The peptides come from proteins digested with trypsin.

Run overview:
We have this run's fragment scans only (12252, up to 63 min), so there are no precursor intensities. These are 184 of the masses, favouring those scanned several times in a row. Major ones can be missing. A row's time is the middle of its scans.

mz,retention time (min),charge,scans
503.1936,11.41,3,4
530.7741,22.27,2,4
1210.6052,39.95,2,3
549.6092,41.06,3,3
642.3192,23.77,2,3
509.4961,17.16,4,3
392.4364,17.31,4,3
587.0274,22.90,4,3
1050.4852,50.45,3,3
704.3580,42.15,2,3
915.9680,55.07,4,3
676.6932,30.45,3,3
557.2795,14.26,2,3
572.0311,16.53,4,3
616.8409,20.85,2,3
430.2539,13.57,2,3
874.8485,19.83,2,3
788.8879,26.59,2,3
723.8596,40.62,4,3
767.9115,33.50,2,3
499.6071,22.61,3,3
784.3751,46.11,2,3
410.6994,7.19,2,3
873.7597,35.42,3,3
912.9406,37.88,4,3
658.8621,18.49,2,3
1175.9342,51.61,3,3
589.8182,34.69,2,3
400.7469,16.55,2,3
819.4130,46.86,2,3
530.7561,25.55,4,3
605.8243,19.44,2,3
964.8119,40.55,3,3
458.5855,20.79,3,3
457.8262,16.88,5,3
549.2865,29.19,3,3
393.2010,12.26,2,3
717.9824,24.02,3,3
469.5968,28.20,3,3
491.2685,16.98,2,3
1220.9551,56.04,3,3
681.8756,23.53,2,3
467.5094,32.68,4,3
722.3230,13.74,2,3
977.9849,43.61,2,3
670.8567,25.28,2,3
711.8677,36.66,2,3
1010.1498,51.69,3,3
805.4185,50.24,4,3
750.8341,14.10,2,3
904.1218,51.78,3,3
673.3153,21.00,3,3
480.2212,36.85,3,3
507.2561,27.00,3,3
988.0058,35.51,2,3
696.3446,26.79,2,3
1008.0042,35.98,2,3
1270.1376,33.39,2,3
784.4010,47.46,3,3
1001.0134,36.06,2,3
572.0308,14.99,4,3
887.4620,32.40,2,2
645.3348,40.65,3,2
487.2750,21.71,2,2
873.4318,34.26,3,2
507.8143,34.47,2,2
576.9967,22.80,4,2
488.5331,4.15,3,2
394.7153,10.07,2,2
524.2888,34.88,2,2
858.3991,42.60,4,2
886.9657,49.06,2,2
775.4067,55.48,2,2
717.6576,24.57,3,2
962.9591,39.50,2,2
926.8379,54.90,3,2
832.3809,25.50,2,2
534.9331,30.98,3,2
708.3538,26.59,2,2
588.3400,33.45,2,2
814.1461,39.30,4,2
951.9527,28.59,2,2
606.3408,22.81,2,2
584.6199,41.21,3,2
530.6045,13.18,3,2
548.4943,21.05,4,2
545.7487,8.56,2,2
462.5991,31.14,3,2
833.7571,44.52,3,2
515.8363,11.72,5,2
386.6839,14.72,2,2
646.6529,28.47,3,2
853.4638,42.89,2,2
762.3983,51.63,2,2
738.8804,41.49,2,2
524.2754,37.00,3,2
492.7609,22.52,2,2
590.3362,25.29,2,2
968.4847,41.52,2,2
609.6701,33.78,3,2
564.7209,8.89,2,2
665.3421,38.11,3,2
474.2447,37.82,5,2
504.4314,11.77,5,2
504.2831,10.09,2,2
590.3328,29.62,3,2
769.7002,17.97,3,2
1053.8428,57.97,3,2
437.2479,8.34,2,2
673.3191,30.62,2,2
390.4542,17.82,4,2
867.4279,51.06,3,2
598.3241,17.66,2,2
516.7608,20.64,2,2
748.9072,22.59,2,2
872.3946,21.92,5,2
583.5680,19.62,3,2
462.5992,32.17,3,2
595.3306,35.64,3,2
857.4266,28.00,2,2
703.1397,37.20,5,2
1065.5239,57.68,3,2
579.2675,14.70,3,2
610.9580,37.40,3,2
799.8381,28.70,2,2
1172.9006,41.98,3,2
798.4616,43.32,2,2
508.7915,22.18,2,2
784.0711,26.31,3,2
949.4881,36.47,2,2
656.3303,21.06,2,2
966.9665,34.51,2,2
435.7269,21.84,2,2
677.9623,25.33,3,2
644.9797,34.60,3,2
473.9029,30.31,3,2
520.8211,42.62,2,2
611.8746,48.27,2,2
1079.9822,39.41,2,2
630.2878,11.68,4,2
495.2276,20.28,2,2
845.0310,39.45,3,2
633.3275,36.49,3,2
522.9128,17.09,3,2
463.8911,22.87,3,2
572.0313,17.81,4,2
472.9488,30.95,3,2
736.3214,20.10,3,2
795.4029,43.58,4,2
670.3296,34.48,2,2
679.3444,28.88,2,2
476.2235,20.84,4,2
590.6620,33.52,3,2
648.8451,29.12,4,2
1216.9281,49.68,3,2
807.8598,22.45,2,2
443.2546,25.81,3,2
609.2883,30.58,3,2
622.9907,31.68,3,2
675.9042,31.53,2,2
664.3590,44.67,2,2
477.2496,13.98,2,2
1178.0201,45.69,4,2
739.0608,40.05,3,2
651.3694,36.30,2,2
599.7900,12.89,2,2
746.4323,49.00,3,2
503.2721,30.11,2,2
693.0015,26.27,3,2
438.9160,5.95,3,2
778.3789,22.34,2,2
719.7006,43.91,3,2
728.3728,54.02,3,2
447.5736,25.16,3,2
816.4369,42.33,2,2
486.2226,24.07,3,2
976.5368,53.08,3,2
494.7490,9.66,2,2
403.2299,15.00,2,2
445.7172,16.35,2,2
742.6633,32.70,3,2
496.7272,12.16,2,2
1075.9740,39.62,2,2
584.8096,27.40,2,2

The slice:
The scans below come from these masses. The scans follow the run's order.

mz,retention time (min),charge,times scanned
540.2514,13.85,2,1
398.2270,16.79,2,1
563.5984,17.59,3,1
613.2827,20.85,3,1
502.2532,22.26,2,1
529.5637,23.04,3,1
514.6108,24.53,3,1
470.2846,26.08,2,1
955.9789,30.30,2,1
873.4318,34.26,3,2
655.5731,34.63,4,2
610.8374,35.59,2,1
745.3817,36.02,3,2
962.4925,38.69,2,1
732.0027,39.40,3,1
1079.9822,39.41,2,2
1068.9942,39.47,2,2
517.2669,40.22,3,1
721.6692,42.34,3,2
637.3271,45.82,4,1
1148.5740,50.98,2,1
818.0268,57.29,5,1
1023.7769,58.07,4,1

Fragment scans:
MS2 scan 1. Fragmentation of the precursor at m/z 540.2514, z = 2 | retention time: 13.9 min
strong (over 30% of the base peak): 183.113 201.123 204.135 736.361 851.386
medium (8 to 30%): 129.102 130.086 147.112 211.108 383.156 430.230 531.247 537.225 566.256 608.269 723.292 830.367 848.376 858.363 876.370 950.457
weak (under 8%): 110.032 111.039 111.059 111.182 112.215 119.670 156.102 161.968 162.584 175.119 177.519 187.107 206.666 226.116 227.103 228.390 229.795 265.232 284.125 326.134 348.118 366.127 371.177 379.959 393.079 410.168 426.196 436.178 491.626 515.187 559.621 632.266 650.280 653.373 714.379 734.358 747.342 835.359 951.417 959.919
Peak labels:
* 201.12 = a(2)
* 851.39 = y(8)
* 204.14 = y(2)
* 531.25 = parent-18^2+
* 129.10 = y(1)-18
* 876.37 = b(8)
* 430.23 = y(4)
* 147.11 = y(1)
* 211.11 = b(2)-18
* 858.36 = b(8)-18
* 848.38 = a(8)
* 130.09 = y(1)-17
* 950.46 = y(9)
* 632.27 = b(6)-18
* 650.28 = b(6)
* 227.10 = internal PE
* 366.13 = b(3)
* 187.11 = y(2)-17
* 714.38 = y(7)
* 426.20 = y(8)^2+
* 284.13 = internal PEG
* 348.12 = b(3)-18
Sequence: EVDGLNPEGK with a sodium ion in place of a proton (+21.982 Da); the site is not settled
Est. probability: 90%
Alternative assignments: none in contention

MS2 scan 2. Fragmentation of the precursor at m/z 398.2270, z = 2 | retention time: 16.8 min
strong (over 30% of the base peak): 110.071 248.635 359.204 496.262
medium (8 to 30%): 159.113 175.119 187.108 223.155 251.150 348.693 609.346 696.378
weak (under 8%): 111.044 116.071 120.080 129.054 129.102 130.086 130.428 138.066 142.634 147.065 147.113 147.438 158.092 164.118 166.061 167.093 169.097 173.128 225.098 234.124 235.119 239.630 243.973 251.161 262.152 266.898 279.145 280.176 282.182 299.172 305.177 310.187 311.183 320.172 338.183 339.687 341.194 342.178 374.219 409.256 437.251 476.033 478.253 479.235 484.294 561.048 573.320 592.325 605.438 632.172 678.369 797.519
Peak labels:
* 359.20 = y(3)
* 110.07 = immonium H
* 248.64 = y(4)^2+
* 496.26 = y(4)
* 696.38 = y(6)
* 175.12 = y(1)
* 609.35 = y(5)
* 251.15 = internal LH
* 348.69 = y(6)^2+
* 159.11 = a(2)
* 223.16 = internal LH-28
* 187.11 = b(2)
* 338.18 = internal SLH
* 305.18 = y(5)^2+
* 409.26 = a(4)
* 320.17 = internal SLH-18
* 342.18 = y(3)-17
* 341.19 = y(3)-18
* 262.15 = y(2)
* 282.18 = b(3)-18
* 239.63 = y(4)-18^2+
* 235.12 = internal HP
* 478.25 = y(4)-18
* 169.10 = b(2)-18
* 158.09 = y(1)-17
* 479.24 = y(4)-17
* 339.69 = y(6)-18^2+
* 678.37 = y(6)-18
* 592.33 = y(5)-17
* 437.25 = b(4)
Sequence: VSLHPSR
Est. probability: 99%
Alternative assignments: none in contention

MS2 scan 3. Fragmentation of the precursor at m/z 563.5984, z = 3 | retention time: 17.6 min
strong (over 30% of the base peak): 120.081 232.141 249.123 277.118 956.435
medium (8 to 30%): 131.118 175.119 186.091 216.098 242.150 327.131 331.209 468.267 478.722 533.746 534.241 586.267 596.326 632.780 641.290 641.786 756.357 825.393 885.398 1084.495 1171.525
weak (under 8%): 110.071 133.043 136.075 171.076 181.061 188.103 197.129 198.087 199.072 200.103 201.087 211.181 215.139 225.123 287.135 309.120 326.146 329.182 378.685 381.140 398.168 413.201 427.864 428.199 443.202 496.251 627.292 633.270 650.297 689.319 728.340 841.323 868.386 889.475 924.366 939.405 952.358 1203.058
Peak labels:
* 120.08 = immonium F
* 249.12 = a(2)
* 277.12 = b(2)
* 956.44 = y(8)
* 232.14 = y(2)
* 756.36 = y(6)
* 468.27 = y(4)
* 1171.53 = y(10)
* 885.40 = y(7)
* 641.79 = y(11)-17^2+
* 331.21 = y(3)
* 216.10 = internal QS
* 641.29 = y(11)-18^2+
* 242.15 = internal IQ
* 586.27 = y(10)^2+
* 596.33 = y(5)
* 534.24 = y(9)-17^2+
* 175.12 = y(1)
* 533.75 = y(9)-18^2+
* 478.72 = y(8)^2+
* 1084.50 = y(9)
* 198.09 = internal QS-18
* 110.07 = immonium H
* 939.41 = y(8)-17
* 287.14 = internal SQA
* 133.04 = immonium C(cam)
* 329.18 = internal IQS
* 443.20 = y(7)^2+
* 201.09 = internal AE
* 378.69 = y(6)^2+
* 650.30 = y(11)^2+
* 188.10 = internal QS-28
* 200.10 = internal QA
Sequence: FEIQSQAEC(cam)QHVGR
Est. probability: 99%
Alternative assignments: none in contention

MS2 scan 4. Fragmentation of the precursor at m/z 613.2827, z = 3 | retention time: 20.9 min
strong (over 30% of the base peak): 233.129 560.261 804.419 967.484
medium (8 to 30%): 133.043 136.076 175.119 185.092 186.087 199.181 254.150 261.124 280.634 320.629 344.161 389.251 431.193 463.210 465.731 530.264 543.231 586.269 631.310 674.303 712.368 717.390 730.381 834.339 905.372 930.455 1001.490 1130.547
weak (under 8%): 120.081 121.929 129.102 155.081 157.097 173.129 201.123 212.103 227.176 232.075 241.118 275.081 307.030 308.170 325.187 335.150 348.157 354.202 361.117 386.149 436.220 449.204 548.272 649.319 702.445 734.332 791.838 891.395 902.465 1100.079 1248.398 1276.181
Peak labels:
* 560.26 = y(5)
* 233.13 = internal PY-28
* 674.30 = y(6)
* 463.21 = y(4)
* 136.08 = immonium Y
* 261.12 = internal PY
* 834.34 = y(7)
* 280.63 = y(5)^2+
* 631.31 = b(6)-18
* 133.04 = immonium C(cam)
* 175.12 = y(1)
* 905.37 = y(8)
* 186.09 = internal GQ
* 431.19 = b(4)-18
* 530.26 = b(5)-18
* 730.38 = b(7)-18
* 185.09 = b(2)
* 543.23 = y(5)-17
* 548.27 = b(5)
* 201.12 = internal TV
* 212.10 = internal NP
* 649.32 = b(6)
* 232.08 = internal AC(cam)
* 275.08 = internal C(cam)N
* 386.15 = internal PGAC(cam)
* 173.13 = internal TV-28
* 157.10 = a(2)
* 335.15 = y(2)
* 449.20 = b(4)
* 348.16 = b(3)
* 155.08 = internal PG
Sequence: SPYTVTVGQAC(cam)NPGAC(cam)R
Est. probability: 99%
Alternative assignments: none in contention

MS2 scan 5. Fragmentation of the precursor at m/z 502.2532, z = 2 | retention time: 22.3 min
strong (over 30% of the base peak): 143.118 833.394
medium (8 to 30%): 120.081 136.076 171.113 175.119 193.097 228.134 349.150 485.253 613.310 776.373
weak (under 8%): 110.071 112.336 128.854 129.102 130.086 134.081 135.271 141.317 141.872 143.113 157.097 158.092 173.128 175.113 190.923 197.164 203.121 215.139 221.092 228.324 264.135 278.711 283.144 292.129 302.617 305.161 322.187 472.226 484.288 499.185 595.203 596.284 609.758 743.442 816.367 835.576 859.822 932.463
Peak labels:
* 833.39 = y(6)
* 143.12 = a(2)
* 171.11 = b(2)
* 613.31 = y(4)
* 193.10 = internal GY-28
* 136.08 = immonium Y
* 175.12 = y(1)
* 349.15 = internal GYQ
* 776.37 = y(5)
* 485.25 = y(3)
* 228.13 = b(3)
* 120.08 = immonium F
* 305.16 = y(2)-17
* 322.19 = y(2)
* 221.09 = internal GY
* 932.46 = y(7)
* 596.28 = y(4)-17
* 292.13 = internal YQ
* 129.10 = internal VG-28
* 158.09 = y(1)-17
* 816.37 = y(6)-17
* 264.14 = internal YQ-28
* 157.10 = internal VG
Sequence: AVGYQYFR
Est. probability: 99%
Alternative assignments: none in contention

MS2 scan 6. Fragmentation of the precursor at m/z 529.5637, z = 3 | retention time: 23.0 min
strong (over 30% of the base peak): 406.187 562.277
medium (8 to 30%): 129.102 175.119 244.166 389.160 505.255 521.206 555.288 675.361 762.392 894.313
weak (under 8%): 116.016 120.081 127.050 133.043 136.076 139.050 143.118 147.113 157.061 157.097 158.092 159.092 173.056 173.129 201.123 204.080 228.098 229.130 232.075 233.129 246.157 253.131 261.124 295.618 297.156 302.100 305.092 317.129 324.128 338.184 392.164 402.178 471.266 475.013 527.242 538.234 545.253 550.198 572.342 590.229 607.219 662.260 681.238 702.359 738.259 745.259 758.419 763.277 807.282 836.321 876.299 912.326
Peak labels:
* 562.28 = y(5)
* 406.19 = y(3)
* 175.12 = y(1)
* 505.26 = y(4)
* 675.36 = y(6)
* 129.10 = internal GV-28
* 389.16 = y(3)-17
* 521.21 = b(4)
* 894.31 = b(8)-18
* 762.39 = y(7)
* 173.13 = internal SL-28
* 133.04 = immonium C(cam)
* 392.16 = b(3)
* 807.28 = b(7)-18
* 246.16 = y(2)
* 233.13 = internal PY-28
* 738.26 = b(6)
* 261.12 = internal PY
* 232.08 = internal C(cam)A
* 136.08 = immonium Y
* 317.13 = internal GVC(cam)
* 158.09 = y(1)-17
* 912.33 = b(8)
* 681.24 = b(5)
* 550.20 = internal PYEC(cam)
* 253.13 = y(4)^2+
* 607.22 = internal PYEC(cam)G
* 157.10 = internal GV
* 201.12 = internal SL
* 204.08 = internal C(cam)A-28
* 338.18 = y(6)^2+
* 305.09 = internal C(cam)GS
* 545.25 = y(5)-17
* 229.13 = y(2)-17
Sequence: MPYEC(cam)GSSLGVC(cam)AR
Est. probability: 99%
Alternative assignments: none in contention

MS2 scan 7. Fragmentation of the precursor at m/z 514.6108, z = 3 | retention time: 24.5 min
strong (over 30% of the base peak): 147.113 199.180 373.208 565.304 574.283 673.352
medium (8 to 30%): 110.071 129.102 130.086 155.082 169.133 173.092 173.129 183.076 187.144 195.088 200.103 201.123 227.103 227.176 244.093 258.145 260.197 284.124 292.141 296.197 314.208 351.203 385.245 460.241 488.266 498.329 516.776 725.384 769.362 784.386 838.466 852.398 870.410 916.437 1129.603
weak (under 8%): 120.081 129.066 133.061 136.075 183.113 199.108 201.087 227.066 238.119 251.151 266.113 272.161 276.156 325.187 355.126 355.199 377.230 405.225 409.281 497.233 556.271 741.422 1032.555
Peak labels:
* 574.28 = y(6)
* 373.21 = y(3)
* 199.18 = a(2)
* 673.35 = y(7)
* 147.11 = y(1)
* 173.13 = internal LS-28
* 227.18 = b(2)
* 129.10 = y(1)-18
* 201.12 = internal LS
* 130.09 = y(1)-17
* 244.09 = internal QD
* 200.10 = internal AQ
* 296.20 = b(3)-18
* 227.10 = internal PE
* 385.25 = internal LSLA
* 784.39 = y(8)-17
* 460.24 = y(4)
* 314.21 = b(3)
* 498.33 = b(5)
* 916.44 = y(9)
* 258.15 = y(2)-18
* 355.20 = y(3)-18
* 272.16 = internal SLA
* 409.28 = b(4)-18
* 556.27 = y(6)-18
* 183.11 = internal LS-18
* 276.16 = y(2)
* 199.11 = internal PE-28
* 741.42 = b(7)
Sequence: ILSLAQDQVGGSPEK
Est. probability: 99%
Alternative assignments: none in contention
Likely co-fragmented peptide: EATIPGHLNSYTIK (3+, m/z 515.28): b(2) 201.09, y(2) 260.20, y(6) 725.38, y(7) 838.47, y(9) 1032.56, y(10) 1129.60

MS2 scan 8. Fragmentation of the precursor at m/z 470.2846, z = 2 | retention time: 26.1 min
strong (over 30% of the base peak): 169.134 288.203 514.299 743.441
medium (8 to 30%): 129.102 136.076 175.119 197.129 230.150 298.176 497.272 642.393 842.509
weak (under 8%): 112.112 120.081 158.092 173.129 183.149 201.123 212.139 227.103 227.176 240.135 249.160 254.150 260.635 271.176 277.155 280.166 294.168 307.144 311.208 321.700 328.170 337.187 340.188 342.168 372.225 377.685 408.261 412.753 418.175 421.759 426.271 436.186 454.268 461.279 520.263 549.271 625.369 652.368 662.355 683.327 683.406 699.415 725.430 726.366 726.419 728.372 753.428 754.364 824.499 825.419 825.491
Peak labels:
* 743.44 = y(6)
* 169.13 = a(2)
* 514.30 = y(4)
* 288.20 = y(2)
* 197.13 = b(2)
* 842.51 = y(7)
* 230.15 = internal TK
* 642.39 = y(5)
* 175.12 = y(1)
* 298.18 = b(3)
* 497.27 = y(4)-17
* 421.76 = y(7)^2+
* 201.12 = internal VT
* 212.14 = internal TK-18
* 227.10 = internal PE
* 461.28 = parent-18^2+
* 271.18 = y(2)-17
* 372.23 = y(6)^2+
* 340.19 = internal PEI
* 824.50 = y(7)-18
* 725.43 = y(6)-18
* 726.42 = y(6)-17
* 652.37 = b(6)
* 173.13 = internal VT-28
* 321.70 = y(5)^2+
* 408.26 = b(4)-18
* 625.37 = y(5)-17
* 158.09 = y(1)-17
* 412.75 = y(7)-18^2+
* 280.17 = b(3)-18
* 426.27 = b(4)
Sequence: PVTKPEIR
Est. probability: 99%
Alternative assignments: none in contention

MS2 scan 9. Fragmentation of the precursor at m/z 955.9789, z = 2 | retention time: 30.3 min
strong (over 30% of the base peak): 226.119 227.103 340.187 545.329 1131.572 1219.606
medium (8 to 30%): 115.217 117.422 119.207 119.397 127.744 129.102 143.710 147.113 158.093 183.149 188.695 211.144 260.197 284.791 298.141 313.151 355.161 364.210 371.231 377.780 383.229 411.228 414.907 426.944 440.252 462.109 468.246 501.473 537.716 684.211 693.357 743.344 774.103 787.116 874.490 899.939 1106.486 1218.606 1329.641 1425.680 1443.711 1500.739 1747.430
Peak labels:
* 1131.57 = y(10)
* 227.10 = internal PE
* 1219.61 = y(11) isotope
* 226.12 = internal PQ
* 545.33 = y(5)
* 340.19 = b(3)
* 147.11 = y(1)
* 1443.71 = y(13)
* 1500.74 = y(14)
* 1218.61 = y(11)
* 211.14 = b(2)
* 183.15 = a(2)
* 468.25 = b(5)
* 371.23 = y(3)-18
* 298.14 = internal PEA
* 260.20 = y(2)
* 411.23 = b(4)
* 874.49 = y(8)
* 440.25 = a(5)
* 1106.49 = b(11)-18
* 313.15 = internal PQS
* 383.23 = a(4)
* 355.16 = internal PEAG
* 1329.64 = y(12)-17
* 129.10 = y(1)-18
* 693.36 = b(7)
Sequence: LPEAGPQSPC(cam)SLEGVEIK
Est. probability: 99%
Alternative assignments: none in contention

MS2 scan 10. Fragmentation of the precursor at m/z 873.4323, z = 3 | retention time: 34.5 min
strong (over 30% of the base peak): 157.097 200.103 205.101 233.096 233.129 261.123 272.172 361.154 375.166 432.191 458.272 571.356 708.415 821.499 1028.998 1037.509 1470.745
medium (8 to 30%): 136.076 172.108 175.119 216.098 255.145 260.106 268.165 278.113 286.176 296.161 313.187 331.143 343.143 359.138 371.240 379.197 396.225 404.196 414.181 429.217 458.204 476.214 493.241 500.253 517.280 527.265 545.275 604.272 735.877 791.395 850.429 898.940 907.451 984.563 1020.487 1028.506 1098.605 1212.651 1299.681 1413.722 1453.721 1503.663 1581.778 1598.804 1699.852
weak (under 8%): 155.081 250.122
Peak labels:
* 272.17 = y(2)
* 432.19 = b(4)
* 708.42 = y(6)
* 458.27 = y(4)
* 361.15 = b(3)
* 571.36 = y(5)
* 1470.75 = y(13)
* 1037.51 = y(18)^2+
* 205.10 = a(2)
* 200.10 = internal QA
* 233.13 = internal PY-28
* 375.17 = internal PYN
* 821.50 = y(7)
* 261.12 = internal PY
* 233.10 = b(2)
* 1029.00 = y(18)-17^2+
* 313.19 = internal QAL
* 260.11 = internal MQ
* 1299.68 = y(11)
* 371.24 = y(3)
* 1598.80 = y(14)
* 984.56 = y(8)
* 414.18 = b(4)-18
* 255.15 = y(2)-17
* 1212.65 = y(10)
* 476.21 = internal PYNT
* 331.14 = internal MQA
* 1098.61 = y(9)
* 172.11 = internal QA-28
* 175.12 = y(1)
* 1413.72 = y(12)
* 136.08 = immonium Y
* 907.45 = y(16)^2+
* 1699.85 = y(15)
* 604.27 = internal PYNTQ
* 527.27 = b(5)-18
* 545.28 = b(5)
* 898.94 = y(16)-17^2+
* 517.28 = a(5)
* 791.40 = y(14)-17^2+
* 1020.49 = b(9)
* 1028.51 = y(18)-18^2+
* 735.88 = y(13)^2+
* 1453.72 = y(13)-17
* 1581.78 = y(14)-17
* 343.14 = b(3)-18
* 850.43 = y(15)^2+
* 404.20 = a(4)
* 278.11 = internal YN
* 216.10 = internal NT
* 1503.66 = b(14)-17
Sequence: TMQALPYNTQGNSNNYLHLSVPR
Est. probability: 99%
Alternative assignments: none in contention

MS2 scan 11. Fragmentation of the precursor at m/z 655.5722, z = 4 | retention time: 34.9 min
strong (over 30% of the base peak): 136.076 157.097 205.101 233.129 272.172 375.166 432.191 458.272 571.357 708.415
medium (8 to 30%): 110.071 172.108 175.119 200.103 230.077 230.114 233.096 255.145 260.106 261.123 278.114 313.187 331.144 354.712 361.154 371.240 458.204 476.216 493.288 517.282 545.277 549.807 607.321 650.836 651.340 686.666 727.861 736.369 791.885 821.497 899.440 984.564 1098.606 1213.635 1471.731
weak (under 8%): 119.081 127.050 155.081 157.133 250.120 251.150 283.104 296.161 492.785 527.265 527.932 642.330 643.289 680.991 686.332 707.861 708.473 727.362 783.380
Against scan 10, this peptide measures about 0.98 Da heavier. Shared peaks include scan 10's y(2), y(3), y(4), y(5), y(6), y(7), y(8) and y(9). Moved by the same mass, divided by the ion's charge: that scan's y(10) to 1213.64, y(13) to 1471.73, y(13)^2+ to 736.37.
Peak labels:
* 708.42 = y(6)
* 571.36 = y(5)
* 458.27 = y(4)
* 205.10 = a(2)
* 272.17 = y(2)
* 233.13 = internal PY-28
* 432.19 = b(4)
* 136.08 = immonium Y
* 375.17 = internal PYN
* 736.37 = y(13)^2+
* 821.50 = y(7)
* 361.15 = b(3)
* 549.81 = y(9)^2+
* 354.71 = y(6)^2+
* 200.10 = internal QA
* 233.10 = b(2)
* 1098.61 = y(9)
* 261.12 = internal PY
* 110.07 = immonium H
* 984.56 = y(8)
* 1213.64 = y(10)
* 791.89 = y(14)-17^2+
* 313.19 = internal QAL
* 607.32 = y(10)^2+
* 371.24 = y(3)
* 255.15 = y(2)-17
* 476.22 = internal PYNT
* 545.28 = b(5)
* 230.11 = internal TQ
* 651.34 = y(11)^2+ isotope
* 175.12 = y(1)
* 650.84 = y(11)^2+
* 260.11 = internal MQ
* 331.14 = internal MQA
* 278.11 = internal YN
* 727.86 = y(13)-17^2+
* 1471.73 = y(13)
* 172.11 = internal QA-28
* 230.08 = internal N(deam)N
* 517.28 = a(5)
* 250.12 = internal YN-28
* 707.86 = y(12)^2+
* 642.33 = b(6)
* 527.27 = b(5)-18
* 251.15 = internal LH
* 492.79 = y(8)^2+
* 727.36 = y(13)-18^2+
Sequence: TMQALPYNTQGNSN(deam)NYLHLSVPR
Est. probability: 98%
Alternative assignments: none in contention

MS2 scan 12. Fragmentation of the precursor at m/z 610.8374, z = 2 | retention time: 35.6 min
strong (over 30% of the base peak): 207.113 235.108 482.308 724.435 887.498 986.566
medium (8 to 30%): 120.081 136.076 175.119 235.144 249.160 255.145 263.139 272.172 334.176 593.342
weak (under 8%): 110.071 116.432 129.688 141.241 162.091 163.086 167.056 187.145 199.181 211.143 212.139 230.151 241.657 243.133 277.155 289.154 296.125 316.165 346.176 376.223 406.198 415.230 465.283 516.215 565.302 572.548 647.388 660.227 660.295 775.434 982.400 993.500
Peak labels:
* 207.11 = a(2)
* 235.11 = b(2)
* 482.31 = y(4)
* 887.50 = y(7)
* 724.44 = y(6)
* 986.57 = y(8)
* 255.15 = y(2)-17
* 334.18 = b(3)
* 136.08 = immonium Y
* 120.08 = immonium F
* 272.17 = y(2)
* 235.14 = internal VY-28
* 263.14 = internal VY
* 249.16 = internal YL-28
* 593.34 = y(5)-18
* 175.12 = y(1)
* 277.16 = internal YL
* 243.13 = internal LE
* 465.28 = y(4)-17
* 406.20 = internal YLE
* 316.17 = b(3)-18
* 376.22 = internal VYL
* 211.14 = internal PL
Sequence: SFVYLEPLPR
Est. probability: 99%
Alternative assignments: none in contention

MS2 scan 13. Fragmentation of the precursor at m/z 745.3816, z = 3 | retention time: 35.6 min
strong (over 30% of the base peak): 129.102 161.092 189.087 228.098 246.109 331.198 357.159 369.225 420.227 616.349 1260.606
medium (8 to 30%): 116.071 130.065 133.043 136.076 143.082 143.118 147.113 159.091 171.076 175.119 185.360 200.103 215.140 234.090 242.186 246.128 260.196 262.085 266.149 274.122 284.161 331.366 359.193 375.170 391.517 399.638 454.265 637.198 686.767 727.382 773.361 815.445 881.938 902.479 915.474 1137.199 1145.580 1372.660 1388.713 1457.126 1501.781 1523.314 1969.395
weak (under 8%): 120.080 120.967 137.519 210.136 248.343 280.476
Peak labels:
* 616.35 = y(5)
* 161.09 = a(2)
* 228.10 = b(3)-18
* 357.16 = internal PVC(cam)
* 246.11 = b(3)
* 331.20 = a(4)
* 420.23 = y(3)
* 129.10 = y(1)-18
* 189.09 = b(2)
* 1260.61 = y(11)
* 359.19 = b(4)
* 246.13 = internal C(cam)L-28
* 727.38 = y(6)-17
* 159.09 = immonium W
* 902.48 = y(8)
* 1145.58 = y(10)
* 815.45 = y(7)
* 171.08 = b(2)-18
* 242.19 = y(2)-18
* 147.11 = y(1)
* 375.17 = internal ITC(cam)
* 133.04 = immonium C(cam)
* 274.12 = internal C(cam)L
* 262.09 = internal TC(cam)
* 454.27 = b(5)-18
* 1388.71 = y(12)
* 200.10 = internal AQ
* 215.14 = internal IT
* 881.94 = y(15)^2+
* 1501.78 = y(13)
* 260.20 = y(2)
* 234.09 = internal TC(cam)-28
Sequence: TSGLITC(cam)LKN(deam)GWSAQPVC(cam)IK
Est. probability: 99%
Alternative assignments: none in contention

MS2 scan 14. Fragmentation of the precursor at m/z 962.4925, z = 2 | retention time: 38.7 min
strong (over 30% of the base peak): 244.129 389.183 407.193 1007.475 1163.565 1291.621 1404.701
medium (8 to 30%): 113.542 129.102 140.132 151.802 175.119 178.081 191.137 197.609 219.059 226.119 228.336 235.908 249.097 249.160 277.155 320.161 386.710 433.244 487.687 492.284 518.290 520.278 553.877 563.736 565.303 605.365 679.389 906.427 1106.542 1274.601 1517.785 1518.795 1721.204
Peak labels:
* 1404.70 = y(13)
* 1163.57 = y(11)
* 1291.62 = y(12)
* 407.19 = b(3)
* 1007.48 = y(9)
* 244.13 = b(2)
* 389.18 = b(3)-18
* 520.28 = b(4)
* 1518.80 = b(14)
* 492.28 = a(4)
* 1106.54 = y(10)
* 1517.79 = y(14)
* 226.12 = b(2)-18
* 906.43 = y(8)
* 249.16 = internal YI-28
* 1274.60 = y(12)-17
* 175.12 = y(1)
* 277.16 = internal YI
Sequence: DKYILQGVTSWGLGC(cam)AR
Est. probability: 99%
Alternative assignments: none in contention

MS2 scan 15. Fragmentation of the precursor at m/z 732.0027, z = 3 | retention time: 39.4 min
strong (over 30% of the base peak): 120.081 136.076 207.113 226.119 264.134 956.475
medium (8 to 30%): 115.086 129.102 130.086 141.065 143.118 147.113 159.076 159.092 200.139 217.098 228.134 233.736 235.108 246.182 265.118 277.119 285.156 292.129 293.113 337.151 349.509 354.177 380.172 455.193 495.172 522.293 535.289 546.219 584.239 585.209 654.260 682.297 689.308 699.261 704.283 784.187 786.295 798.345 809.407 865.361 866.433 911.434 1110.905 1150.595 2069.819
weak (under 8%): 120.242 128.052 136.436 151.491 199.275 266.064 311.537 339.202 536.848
Peak labels:
* 136.08 = immonium Y
* 264.13 = a(2)
* 120.08 = immonium F
* 956.48 = y(8)
* 354.18 = internal PQQ
* 292.13 = b(2)
* 786.30 = b(6)
* 129.10 = y(1)-18
* 495.17 = internal YEDS
* 809.41 = y(7)
* 147.11 = y(1)
* 455.19 = b(3)
* 130.09 = y(1)-17
* 246.18 = y(2)
* 522.29 = y(4)
* 699.26 = b(5)
* 584.24 = b(4)
Sequence: (cam)-AYYEDSPQQVFSAEFEVK
Est. probability: 70%
Alternative assignments: none in contention

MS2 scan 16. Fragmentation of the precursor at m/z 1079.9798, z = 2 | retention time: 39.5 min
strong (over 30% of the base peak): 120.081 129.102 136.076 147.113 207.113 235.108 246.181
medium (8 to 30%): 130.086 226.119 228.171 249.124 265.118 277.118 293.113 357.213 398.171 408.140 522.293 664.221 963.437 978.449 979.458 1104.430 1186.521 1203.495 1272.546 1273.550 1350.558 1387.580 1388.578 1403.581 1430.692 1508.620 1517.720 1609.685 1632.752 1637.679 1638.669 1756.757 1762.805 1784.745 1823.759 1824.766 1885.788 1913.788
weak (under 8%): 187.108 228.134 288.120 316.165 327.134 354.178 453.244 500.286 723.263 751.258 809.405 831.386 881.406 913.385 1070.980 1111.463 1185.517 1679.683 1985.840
Peak labels:
* 136.08 = immonium Y
* 246.18 = y(2)
* 207.11 = a(2)
* 147.11 = y(1)
* 235.11 = b(2)
* 120.08 = immonium F
* 129.10 = y(1)-18
* 130.09 = y(1)-17
* 1638.67 = b(14) isotope
* 1637.68 = b(14)
* 664.22 = b(5)
* 1913.79 = b(16)
* 277.12 = internal EF
* 522.29 = y(4)
* 1885.79 = a(16)
* 357.21 = y(3)-18
* 1609.69 = a(14)
* 398.17 = b(3)
* 226.12 = internal PQ
* 1756.76 = a(15)
* 1104.43 = b(9)
* 1784.75 = b(15)
* 249.12 = internal EF-28
* 1508.62 = b(13)
* 228.17 = y(2)-18
* 1203.50 = b(10)
* 1350.56 = b(11)
* 354.18 = internal PQQ
* 327.13 = internal YY
* 809.41 = y(7)
* 228.13 = internal QV
* 723.26 = a(6)
* 751.26 = b(6)
* 453.24 = internal PQQV
* 288.12 = internal SAE
* 881.41 = y(15)^2+
* 1070.98 = parent-18^2+
Sequence: AYYEDSPQQVFSAEFEVK, carrying a sodium ion in place of a proton (+21.982 Da) at an undetermined site
Est. probability: 90%
Alternative assignments: none in contention

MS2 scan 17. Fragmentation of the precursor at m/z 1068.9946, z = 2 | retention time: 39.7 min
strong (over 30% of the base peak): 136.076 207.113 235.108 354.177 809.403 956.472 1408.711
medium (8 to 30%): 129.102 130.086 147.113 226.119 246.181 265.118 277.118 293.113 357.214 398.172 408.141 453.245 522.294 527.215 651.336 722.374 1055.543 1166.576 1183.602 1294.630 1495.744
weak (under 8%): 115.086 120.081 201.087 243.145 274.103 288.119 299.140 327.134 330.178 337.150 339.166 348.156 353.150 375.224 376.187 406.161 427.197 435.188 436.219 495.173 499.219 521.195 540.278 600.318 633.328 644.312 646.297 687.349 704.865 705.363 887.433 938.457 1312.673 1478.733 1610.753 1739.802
Relative to scan 16, the neutral mass is about 21.97 Da lighter. Shared peaks include scan 16's b(2), b(3), y(1), y(2), y(4) and y(7).
Peak labels:
* 136.08 = immonium Y
* 1408.71 = y(12)
* 956.47 = y(8)
* 235.11 = b(2)
* 207.11 = a(2)
* 809.40 = y(7)
* 354.18 = internal PQQ
* 293.11 = internal YE
* 408.14 = internal YED
* 1055.54 = y(9)
* 246.18 = y(2)
* 226.12 = internal PQ
* 522.29 = y(4)
* 453.25 = internal PQQV
* 147.11 = y(1)
* 357.21 = y(3)-18
* 1183.60 = y(10)
* 265.12 = internal YE-28
* 277.12 = internal EF
* 1294.63 = y(11)-17
* 722.37 = y(6)
* 1495.74 = y(13)
* 651.34 = y(5)
* 1166.58 = y(10)-17
* 130.09 = y(1)-17
* 398.17 = b(3)
* 129.10 = y(1)-18
* 527.22 = b(4)
* 120.08 = immonium F
* 705.36 = y(12)^2+ isotope
* 375.22 = y(3)
* 201.09 = internal AE
* 299.14 = internal YY-28
* 435.19 = internal FSAE
* 704.87 = y(12)^2+
* 495.17 = internal YEDS
* 327.13 = internal YY
* 288.12 = internal SAE
* 376.19 = internal FEV
* 1739.80 = y(15)
* 499.22 = a(4)
* 348.16 = internal AEF
* 938.46 = y(8)-18
* 633.33 = y(5)-18
* 600.32 = internal PQQVF
* 687.35 = internal PQQVFS
* 406.16 = internal EFE
Sequence: AYYEDSPQQVFSAEFEVK
Est. probability: 99%
Alternative assignments: none in contention

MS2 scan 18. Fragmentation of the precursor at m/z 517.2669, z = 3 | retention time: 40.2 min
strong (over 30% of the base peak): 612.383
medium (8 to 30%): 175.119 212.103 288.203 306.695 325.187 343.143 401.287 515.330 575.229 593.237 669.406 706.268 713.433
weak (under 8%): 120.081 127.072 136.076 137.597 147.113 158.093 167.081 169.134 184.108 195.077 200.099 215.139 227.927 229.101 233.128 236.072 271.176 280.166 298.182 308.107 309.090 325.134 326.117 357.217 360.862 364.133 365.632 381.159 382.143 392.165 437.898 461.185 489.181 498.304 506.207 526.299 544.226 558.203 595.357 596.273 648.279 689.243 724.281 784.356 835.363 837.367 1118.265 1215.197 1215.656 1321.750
Peak labels:
* 612.38 = y(5)
* 306.70 = y(5)^2+
* 175.12 = y(1)
* 515.33 = y(4)
* 212.10 = b(2)
* 713.43 = y(6)
* 343.14 = b(3)
* 706.27 = b(6)-18
* 593.24 = b(5)
* 575.23 = b(5)-18
* 325.19 = internal PNI
* 401.29 = y(3)
* 288.20 = y(2)
* 229.10 = internal PM
* 392.17 = internal PMY
* 326.12 = b(3)-17
* 595.36 = y(5)-17
* 506.21 = b(4)
* 498.30 = y(4)-17
* 724.28 = b(6)
* 325.13 = b(3)-18
* 136.08 = immonium Y
* 184.11 = a(2)
* 489.18 = b(4)-17
* 215.14 = internal IT
* 298.18 = y(5)-17^2+
* 364.13 = internal MYS-18
* 357.22 = y(6)^2+
* 195.08 = b(2)-17
* 837.37 = b(7)
* 271.18 = y(2)-17
* 158.09 = y(1)-17
* 382.14 = internal MYS
Sequence: NPMYSMITPNILR
Est. probability: 99%
Alternative assignments: none in contention

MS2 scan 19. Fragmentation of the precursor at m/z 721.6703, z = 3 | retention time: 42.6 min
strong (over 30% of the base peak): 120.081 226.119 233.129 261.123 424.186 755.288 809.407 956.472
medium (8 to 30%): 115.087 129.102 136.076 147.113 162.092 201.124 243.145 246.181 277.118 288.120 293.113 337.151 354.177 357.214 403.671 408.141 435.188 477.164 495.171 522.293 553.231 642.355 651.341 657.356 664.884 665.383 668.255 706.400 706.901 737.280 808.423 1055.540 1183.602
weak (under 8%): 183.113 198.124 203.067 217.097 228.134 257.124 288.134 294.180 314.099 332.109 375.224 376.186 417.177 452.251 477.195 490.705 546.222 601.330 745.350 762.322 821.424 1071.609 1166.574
Against scan 17, this peptide measures about 26.01 Da heavier. The peaks in common include that scan's y(2), y(3), y(4), y(5), y(7), y(8), y(9) and y(10). Moved by the same mass: scan 17's b(2) to 261.12, b(3) to 424.19, b(4) to 553.23.
Peak labels:
* 233.13 = a(2)
* 261.12 = b(2)
* 956.47 = y(8)
* 226.12 = internal PQ
* 755.29 = b(6)
* 809.41 = y(7)
* 424.19 = b(3)
* 120.08 = immonium F
* 354.18 = internal PQQ
* 495.17 = internal YEDS
* 668.26 = b(5)
* 553.23 = b(4)
* 522.29 = y(4)
* 277.12 = internal EF
* 246.18 = y(2)
* 147.11 = y(1)
* 1055.54 = y(9)
* 737.28 = b(6)-18
* 136.08 = immonium Y
* 293.11 = internal YE
* 129.10 = y(1)-18
* 357.21 = y(3)-18
* 435.19 = internal FSAE
* 1183.60 = y(10)
* 651.34 = y(5)
* 288.12 = internal SAE
* 408.14 = internal YED
* 228.13 = internal QV
* 314.10 = internal EDS-18
* 375.22 = y(3)
* 1166.57 = y(10)-17
* 257.12 = internal QQ
* 332.11 = internal EDS
* 376.19 = internal FEV
* 203.07 = internal DS
* 477.20 = internal AEFE
* 198.12 = internal PQ-28
Sequence: (+26)-AYYEDSPQQVFSAEFEVK
Est. probability: 90%
Alternative assignments: none in contention

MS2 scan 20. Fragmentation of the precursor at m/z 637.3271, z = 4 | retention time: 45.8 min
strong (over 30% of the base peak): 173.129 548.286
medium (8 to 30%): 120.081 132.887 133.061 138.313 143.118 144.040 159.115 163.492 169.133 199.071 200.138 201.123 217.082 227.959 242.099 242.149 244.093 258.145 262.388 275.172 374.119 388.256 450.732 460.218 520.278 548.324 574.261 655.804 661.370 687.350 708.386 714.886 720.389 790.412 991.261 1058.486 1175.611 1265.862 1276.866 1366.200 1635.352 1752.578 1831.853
Peak labels:
* 173.13 = a(2)
* 548.29 = y(4)
* 1175.61 = y(10)
* 661.37 = y(5)
* 790.41 = y(6)
* 460.22 = internal PYAQ
* 574.26 = internal PYAQN
* 201.12 = b(2)
* 258.15 = y(2)-17
* 687.35 = internal PYAQNI
* 450.73 = y(7)-18^2+
* 388.26 = y(3)
* 275.17 = y(2)
Sequence: SLPYAQNIQDQLSGLQELC(cam)LQK
Est. probability: 90%
Alternative assignments: none in contention

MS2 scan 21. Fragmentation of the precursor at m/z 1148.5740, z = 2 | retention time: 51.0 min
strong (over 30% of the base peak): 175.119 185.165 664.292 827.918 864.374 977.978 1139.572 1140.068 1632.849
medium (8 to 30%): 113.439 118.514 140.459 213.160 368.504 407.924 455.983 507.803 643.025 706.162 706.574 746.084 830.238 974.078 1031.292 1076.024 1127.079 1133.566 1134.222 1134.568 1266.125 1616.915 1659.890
Peak labels:
* 664.29 = b(6)
* 1632.85 = y(14)
* 1140.07 = parent-17^2+
* 175.12 = y(1)
* 1139.57 = parent-18^2+
* 864.37 = b(8)
* 185.17 = a(2)
* 213.16 = b(2)
Sequence: IVEGQDAEVGLSPWQVMLFR plus a sodium ion in place of a proton (+21.982 Da), site not determined
Est. probability: 40%
Alternative assignments: none in contention

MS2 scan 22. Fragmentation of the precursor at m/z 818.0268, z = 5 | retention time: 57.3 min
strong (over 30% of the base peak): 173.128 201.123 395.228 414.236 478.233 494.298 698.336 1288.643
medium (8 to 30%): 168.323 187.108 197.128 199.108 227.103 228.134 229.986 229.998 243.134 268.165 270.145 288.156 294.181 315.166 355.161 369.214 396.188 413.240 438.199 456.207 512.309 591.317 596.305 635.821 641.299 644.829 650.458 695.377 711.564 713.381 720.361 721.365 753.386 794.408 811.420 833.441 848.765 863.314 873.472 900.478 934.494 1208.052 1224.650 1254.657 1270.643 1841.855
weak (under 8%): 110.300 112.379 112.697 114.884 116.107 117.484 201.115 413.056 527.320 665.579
Peak labels:
* 478.23 = y(4)
* 1288.64 = y(11)
* 173.13 = a(2)
* 201.12 = b(2)
* 414.24 = y(4)-64
* 698.34 = internal PEQTLE
* 199.11 = internal PT
* 355.16 = internal PEQ
* 288.16 = b(3)
* 270.15 = b(3)-18
* 591.32 = y(5)
* 1224.65 = y(11)-64
* 413.24 = internal PTIT
* 369.21 = b(4)-18
* 1270.64 = b(13)-17
* 934.49 = y(8)
* 720.36 = y(6)
* 713.38 = b(8)-18
* 228.13 = internal LN
* 833.44 = y(7)
* 644.83 = y(11)^2+
* 596.31 = y(10)^2+
* 635.82 = y(11)-18^2+
* 900.48 = y(16)^2+
* 456.21 = internal PEQT
* 227.10 = internal PE
* 315.17 = internal NTV
* 197.13 = internal VP
* 187.11 = internal SV
* 243.13 = internal EL
* 512.31 = internal PTITV
* 527.32 = y(5)-64
Sequence: SISVGSTVLDLNTVASNIADSELPTITVPEQTLEIPSM(ox)K
Est. probability: 90%
Alternative assignments: none in contention

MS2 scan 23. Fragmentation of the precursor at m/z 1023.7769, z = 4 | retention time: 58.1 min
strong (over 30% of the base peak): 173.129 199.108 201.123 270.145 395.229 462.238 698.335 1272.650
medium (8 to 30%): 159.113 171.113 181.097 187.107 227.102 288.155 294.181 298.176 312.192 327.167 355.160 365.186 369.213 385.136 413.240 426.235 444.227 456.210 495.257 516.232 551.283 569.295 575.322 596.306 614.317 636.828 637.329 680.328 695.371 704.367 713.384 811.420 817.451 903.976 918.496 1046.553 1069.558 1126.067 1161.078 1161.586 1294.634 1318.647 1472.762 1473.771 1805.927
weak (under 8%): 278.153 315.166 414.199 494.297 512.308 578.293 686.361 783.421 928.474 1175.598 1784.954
Peak labels:
* 462.24 = y(4)
* 1272.65 = y(11)
* 173.13 = a(2)
* 270.15 = b(3)-18
* 201.12 = b(2)
* 698.34 = internal PEQTLE
* 199.11 = internal PT
* 355.16 = internal PEQ
* 575.32 = y(5)
* 1161.59 = y(21)^2+ isotope
* 637.33 = y(11)^2+ isotope
* 636.83 = y(11)^2+
* 288.16 = b(3)
* 181.10 = internal PT-18
* 227.10 = internal PE
* 369.21 = b(4)-18
* 294.18 = internal LPT-18
* 159.11 = internal SV-28
* 704.37 = y(6)
* 413.24 = internal PTIT
* 456.21 = internal PEQT
* 817.45 = y(7)
* 1161.08 = y(21)^2+
* 1473.77 = y(13) isotope
* 614.32 = b(7)-18
* 171.11 = internal VA
* 187.11 = internal SV
* 569.30 = internal PEQTL
* 918.50 = y(8)
* 444.23 = y(4)-18
* 713.38 = b(8)-18
* 365.19 = y(3)
* 426.24 = b(5)-18
* 312.19 = internal LPT
* 1472.76 = y(13)
* 1046.55 = y(9)
* 298.18 = internal TVP
* 278.15 = y(2)
* 686.36 = y(12)^2+
* 414.20 = internal NIAD
* 315.17 = internal NTV
* 512.31 = internal PTITV
* 1175.60 = y(10)
Sequence: SISVGSTVLDLNTVASNIADSELPTITVPEQTLEIPSMK, carrying a sodium ion in place of a proton (+21.982 Da) at an undetermined site
Est. probability: 40%
Alternative assignments: none in contention

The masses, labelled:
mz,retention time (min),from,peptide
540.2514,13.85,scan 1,"EVDGLNPEGK, carrying a sodium ion in place of a proton (+21.982 Da) at an undetermined site"
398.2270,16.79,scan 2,VSLHPSR
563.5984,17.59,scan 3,FEIQSQAEC(cam)QHVGR
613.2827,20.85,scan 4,SPYTVTVGQAC(cam)NPGAC(cam)R
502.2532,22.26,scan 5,AVGYQYFR
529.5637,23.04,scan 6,MPYEC(cam)GSSLGVC(cam)AR
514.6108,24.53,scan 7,ILSLAQDQVGGSPEK
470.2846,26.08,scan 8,PVTKPEIR
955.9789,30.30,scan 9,LPEAGPQSPC(cam)SLEGVEIK
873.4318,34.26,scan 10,TMQALPYNTQGNSNNYLHLSVPR
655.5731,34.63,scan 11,TMQALPYNTQGNSN(deam)NYLHLSVPR
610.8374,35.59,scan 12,SFVYLEPLPR
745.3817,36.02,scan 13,TSGLITC(cam)LKN(deam)GWSAQPVC(cam)IK
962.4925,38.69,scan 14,DKYILQGVTSWGLGC(cam)AR
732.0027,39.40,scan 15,(cam)-AYYEDSPQQVFSAEFEVK (uncertain)
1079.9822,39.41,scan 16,AYYEDSPQQVFSAEFEVK with a sodium ion in place of a proton (+21.982 Da) (unlocalised)
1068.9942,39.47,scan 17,AYYEDSPQQVFSAEFEVK
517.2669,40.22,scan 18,NPMYSMITPNILR
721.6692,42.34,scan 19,(+26)-AYYEDSPQQVFSAEFEVK
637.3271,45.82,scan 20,SLPYAQNIQDQLSGLQELC(cam)LQK
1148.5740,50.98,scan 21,"IVEGQDAEVGLSPWQVMLFR plus a sodium ion in place of a proton (+21.982 Da), site not determined (only a guess)"
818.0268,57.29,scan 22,SISVGSTVLDLNTVASNIADSELPTITVPEQTLEIPSM(ox)K
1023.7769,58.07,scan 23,SISVGSTVLDLNTVASNIADSELPTITVPEQTLEIPSMK with a sodium ion in place of a proton (+21.982 Da) (unlocalised) (only a guess)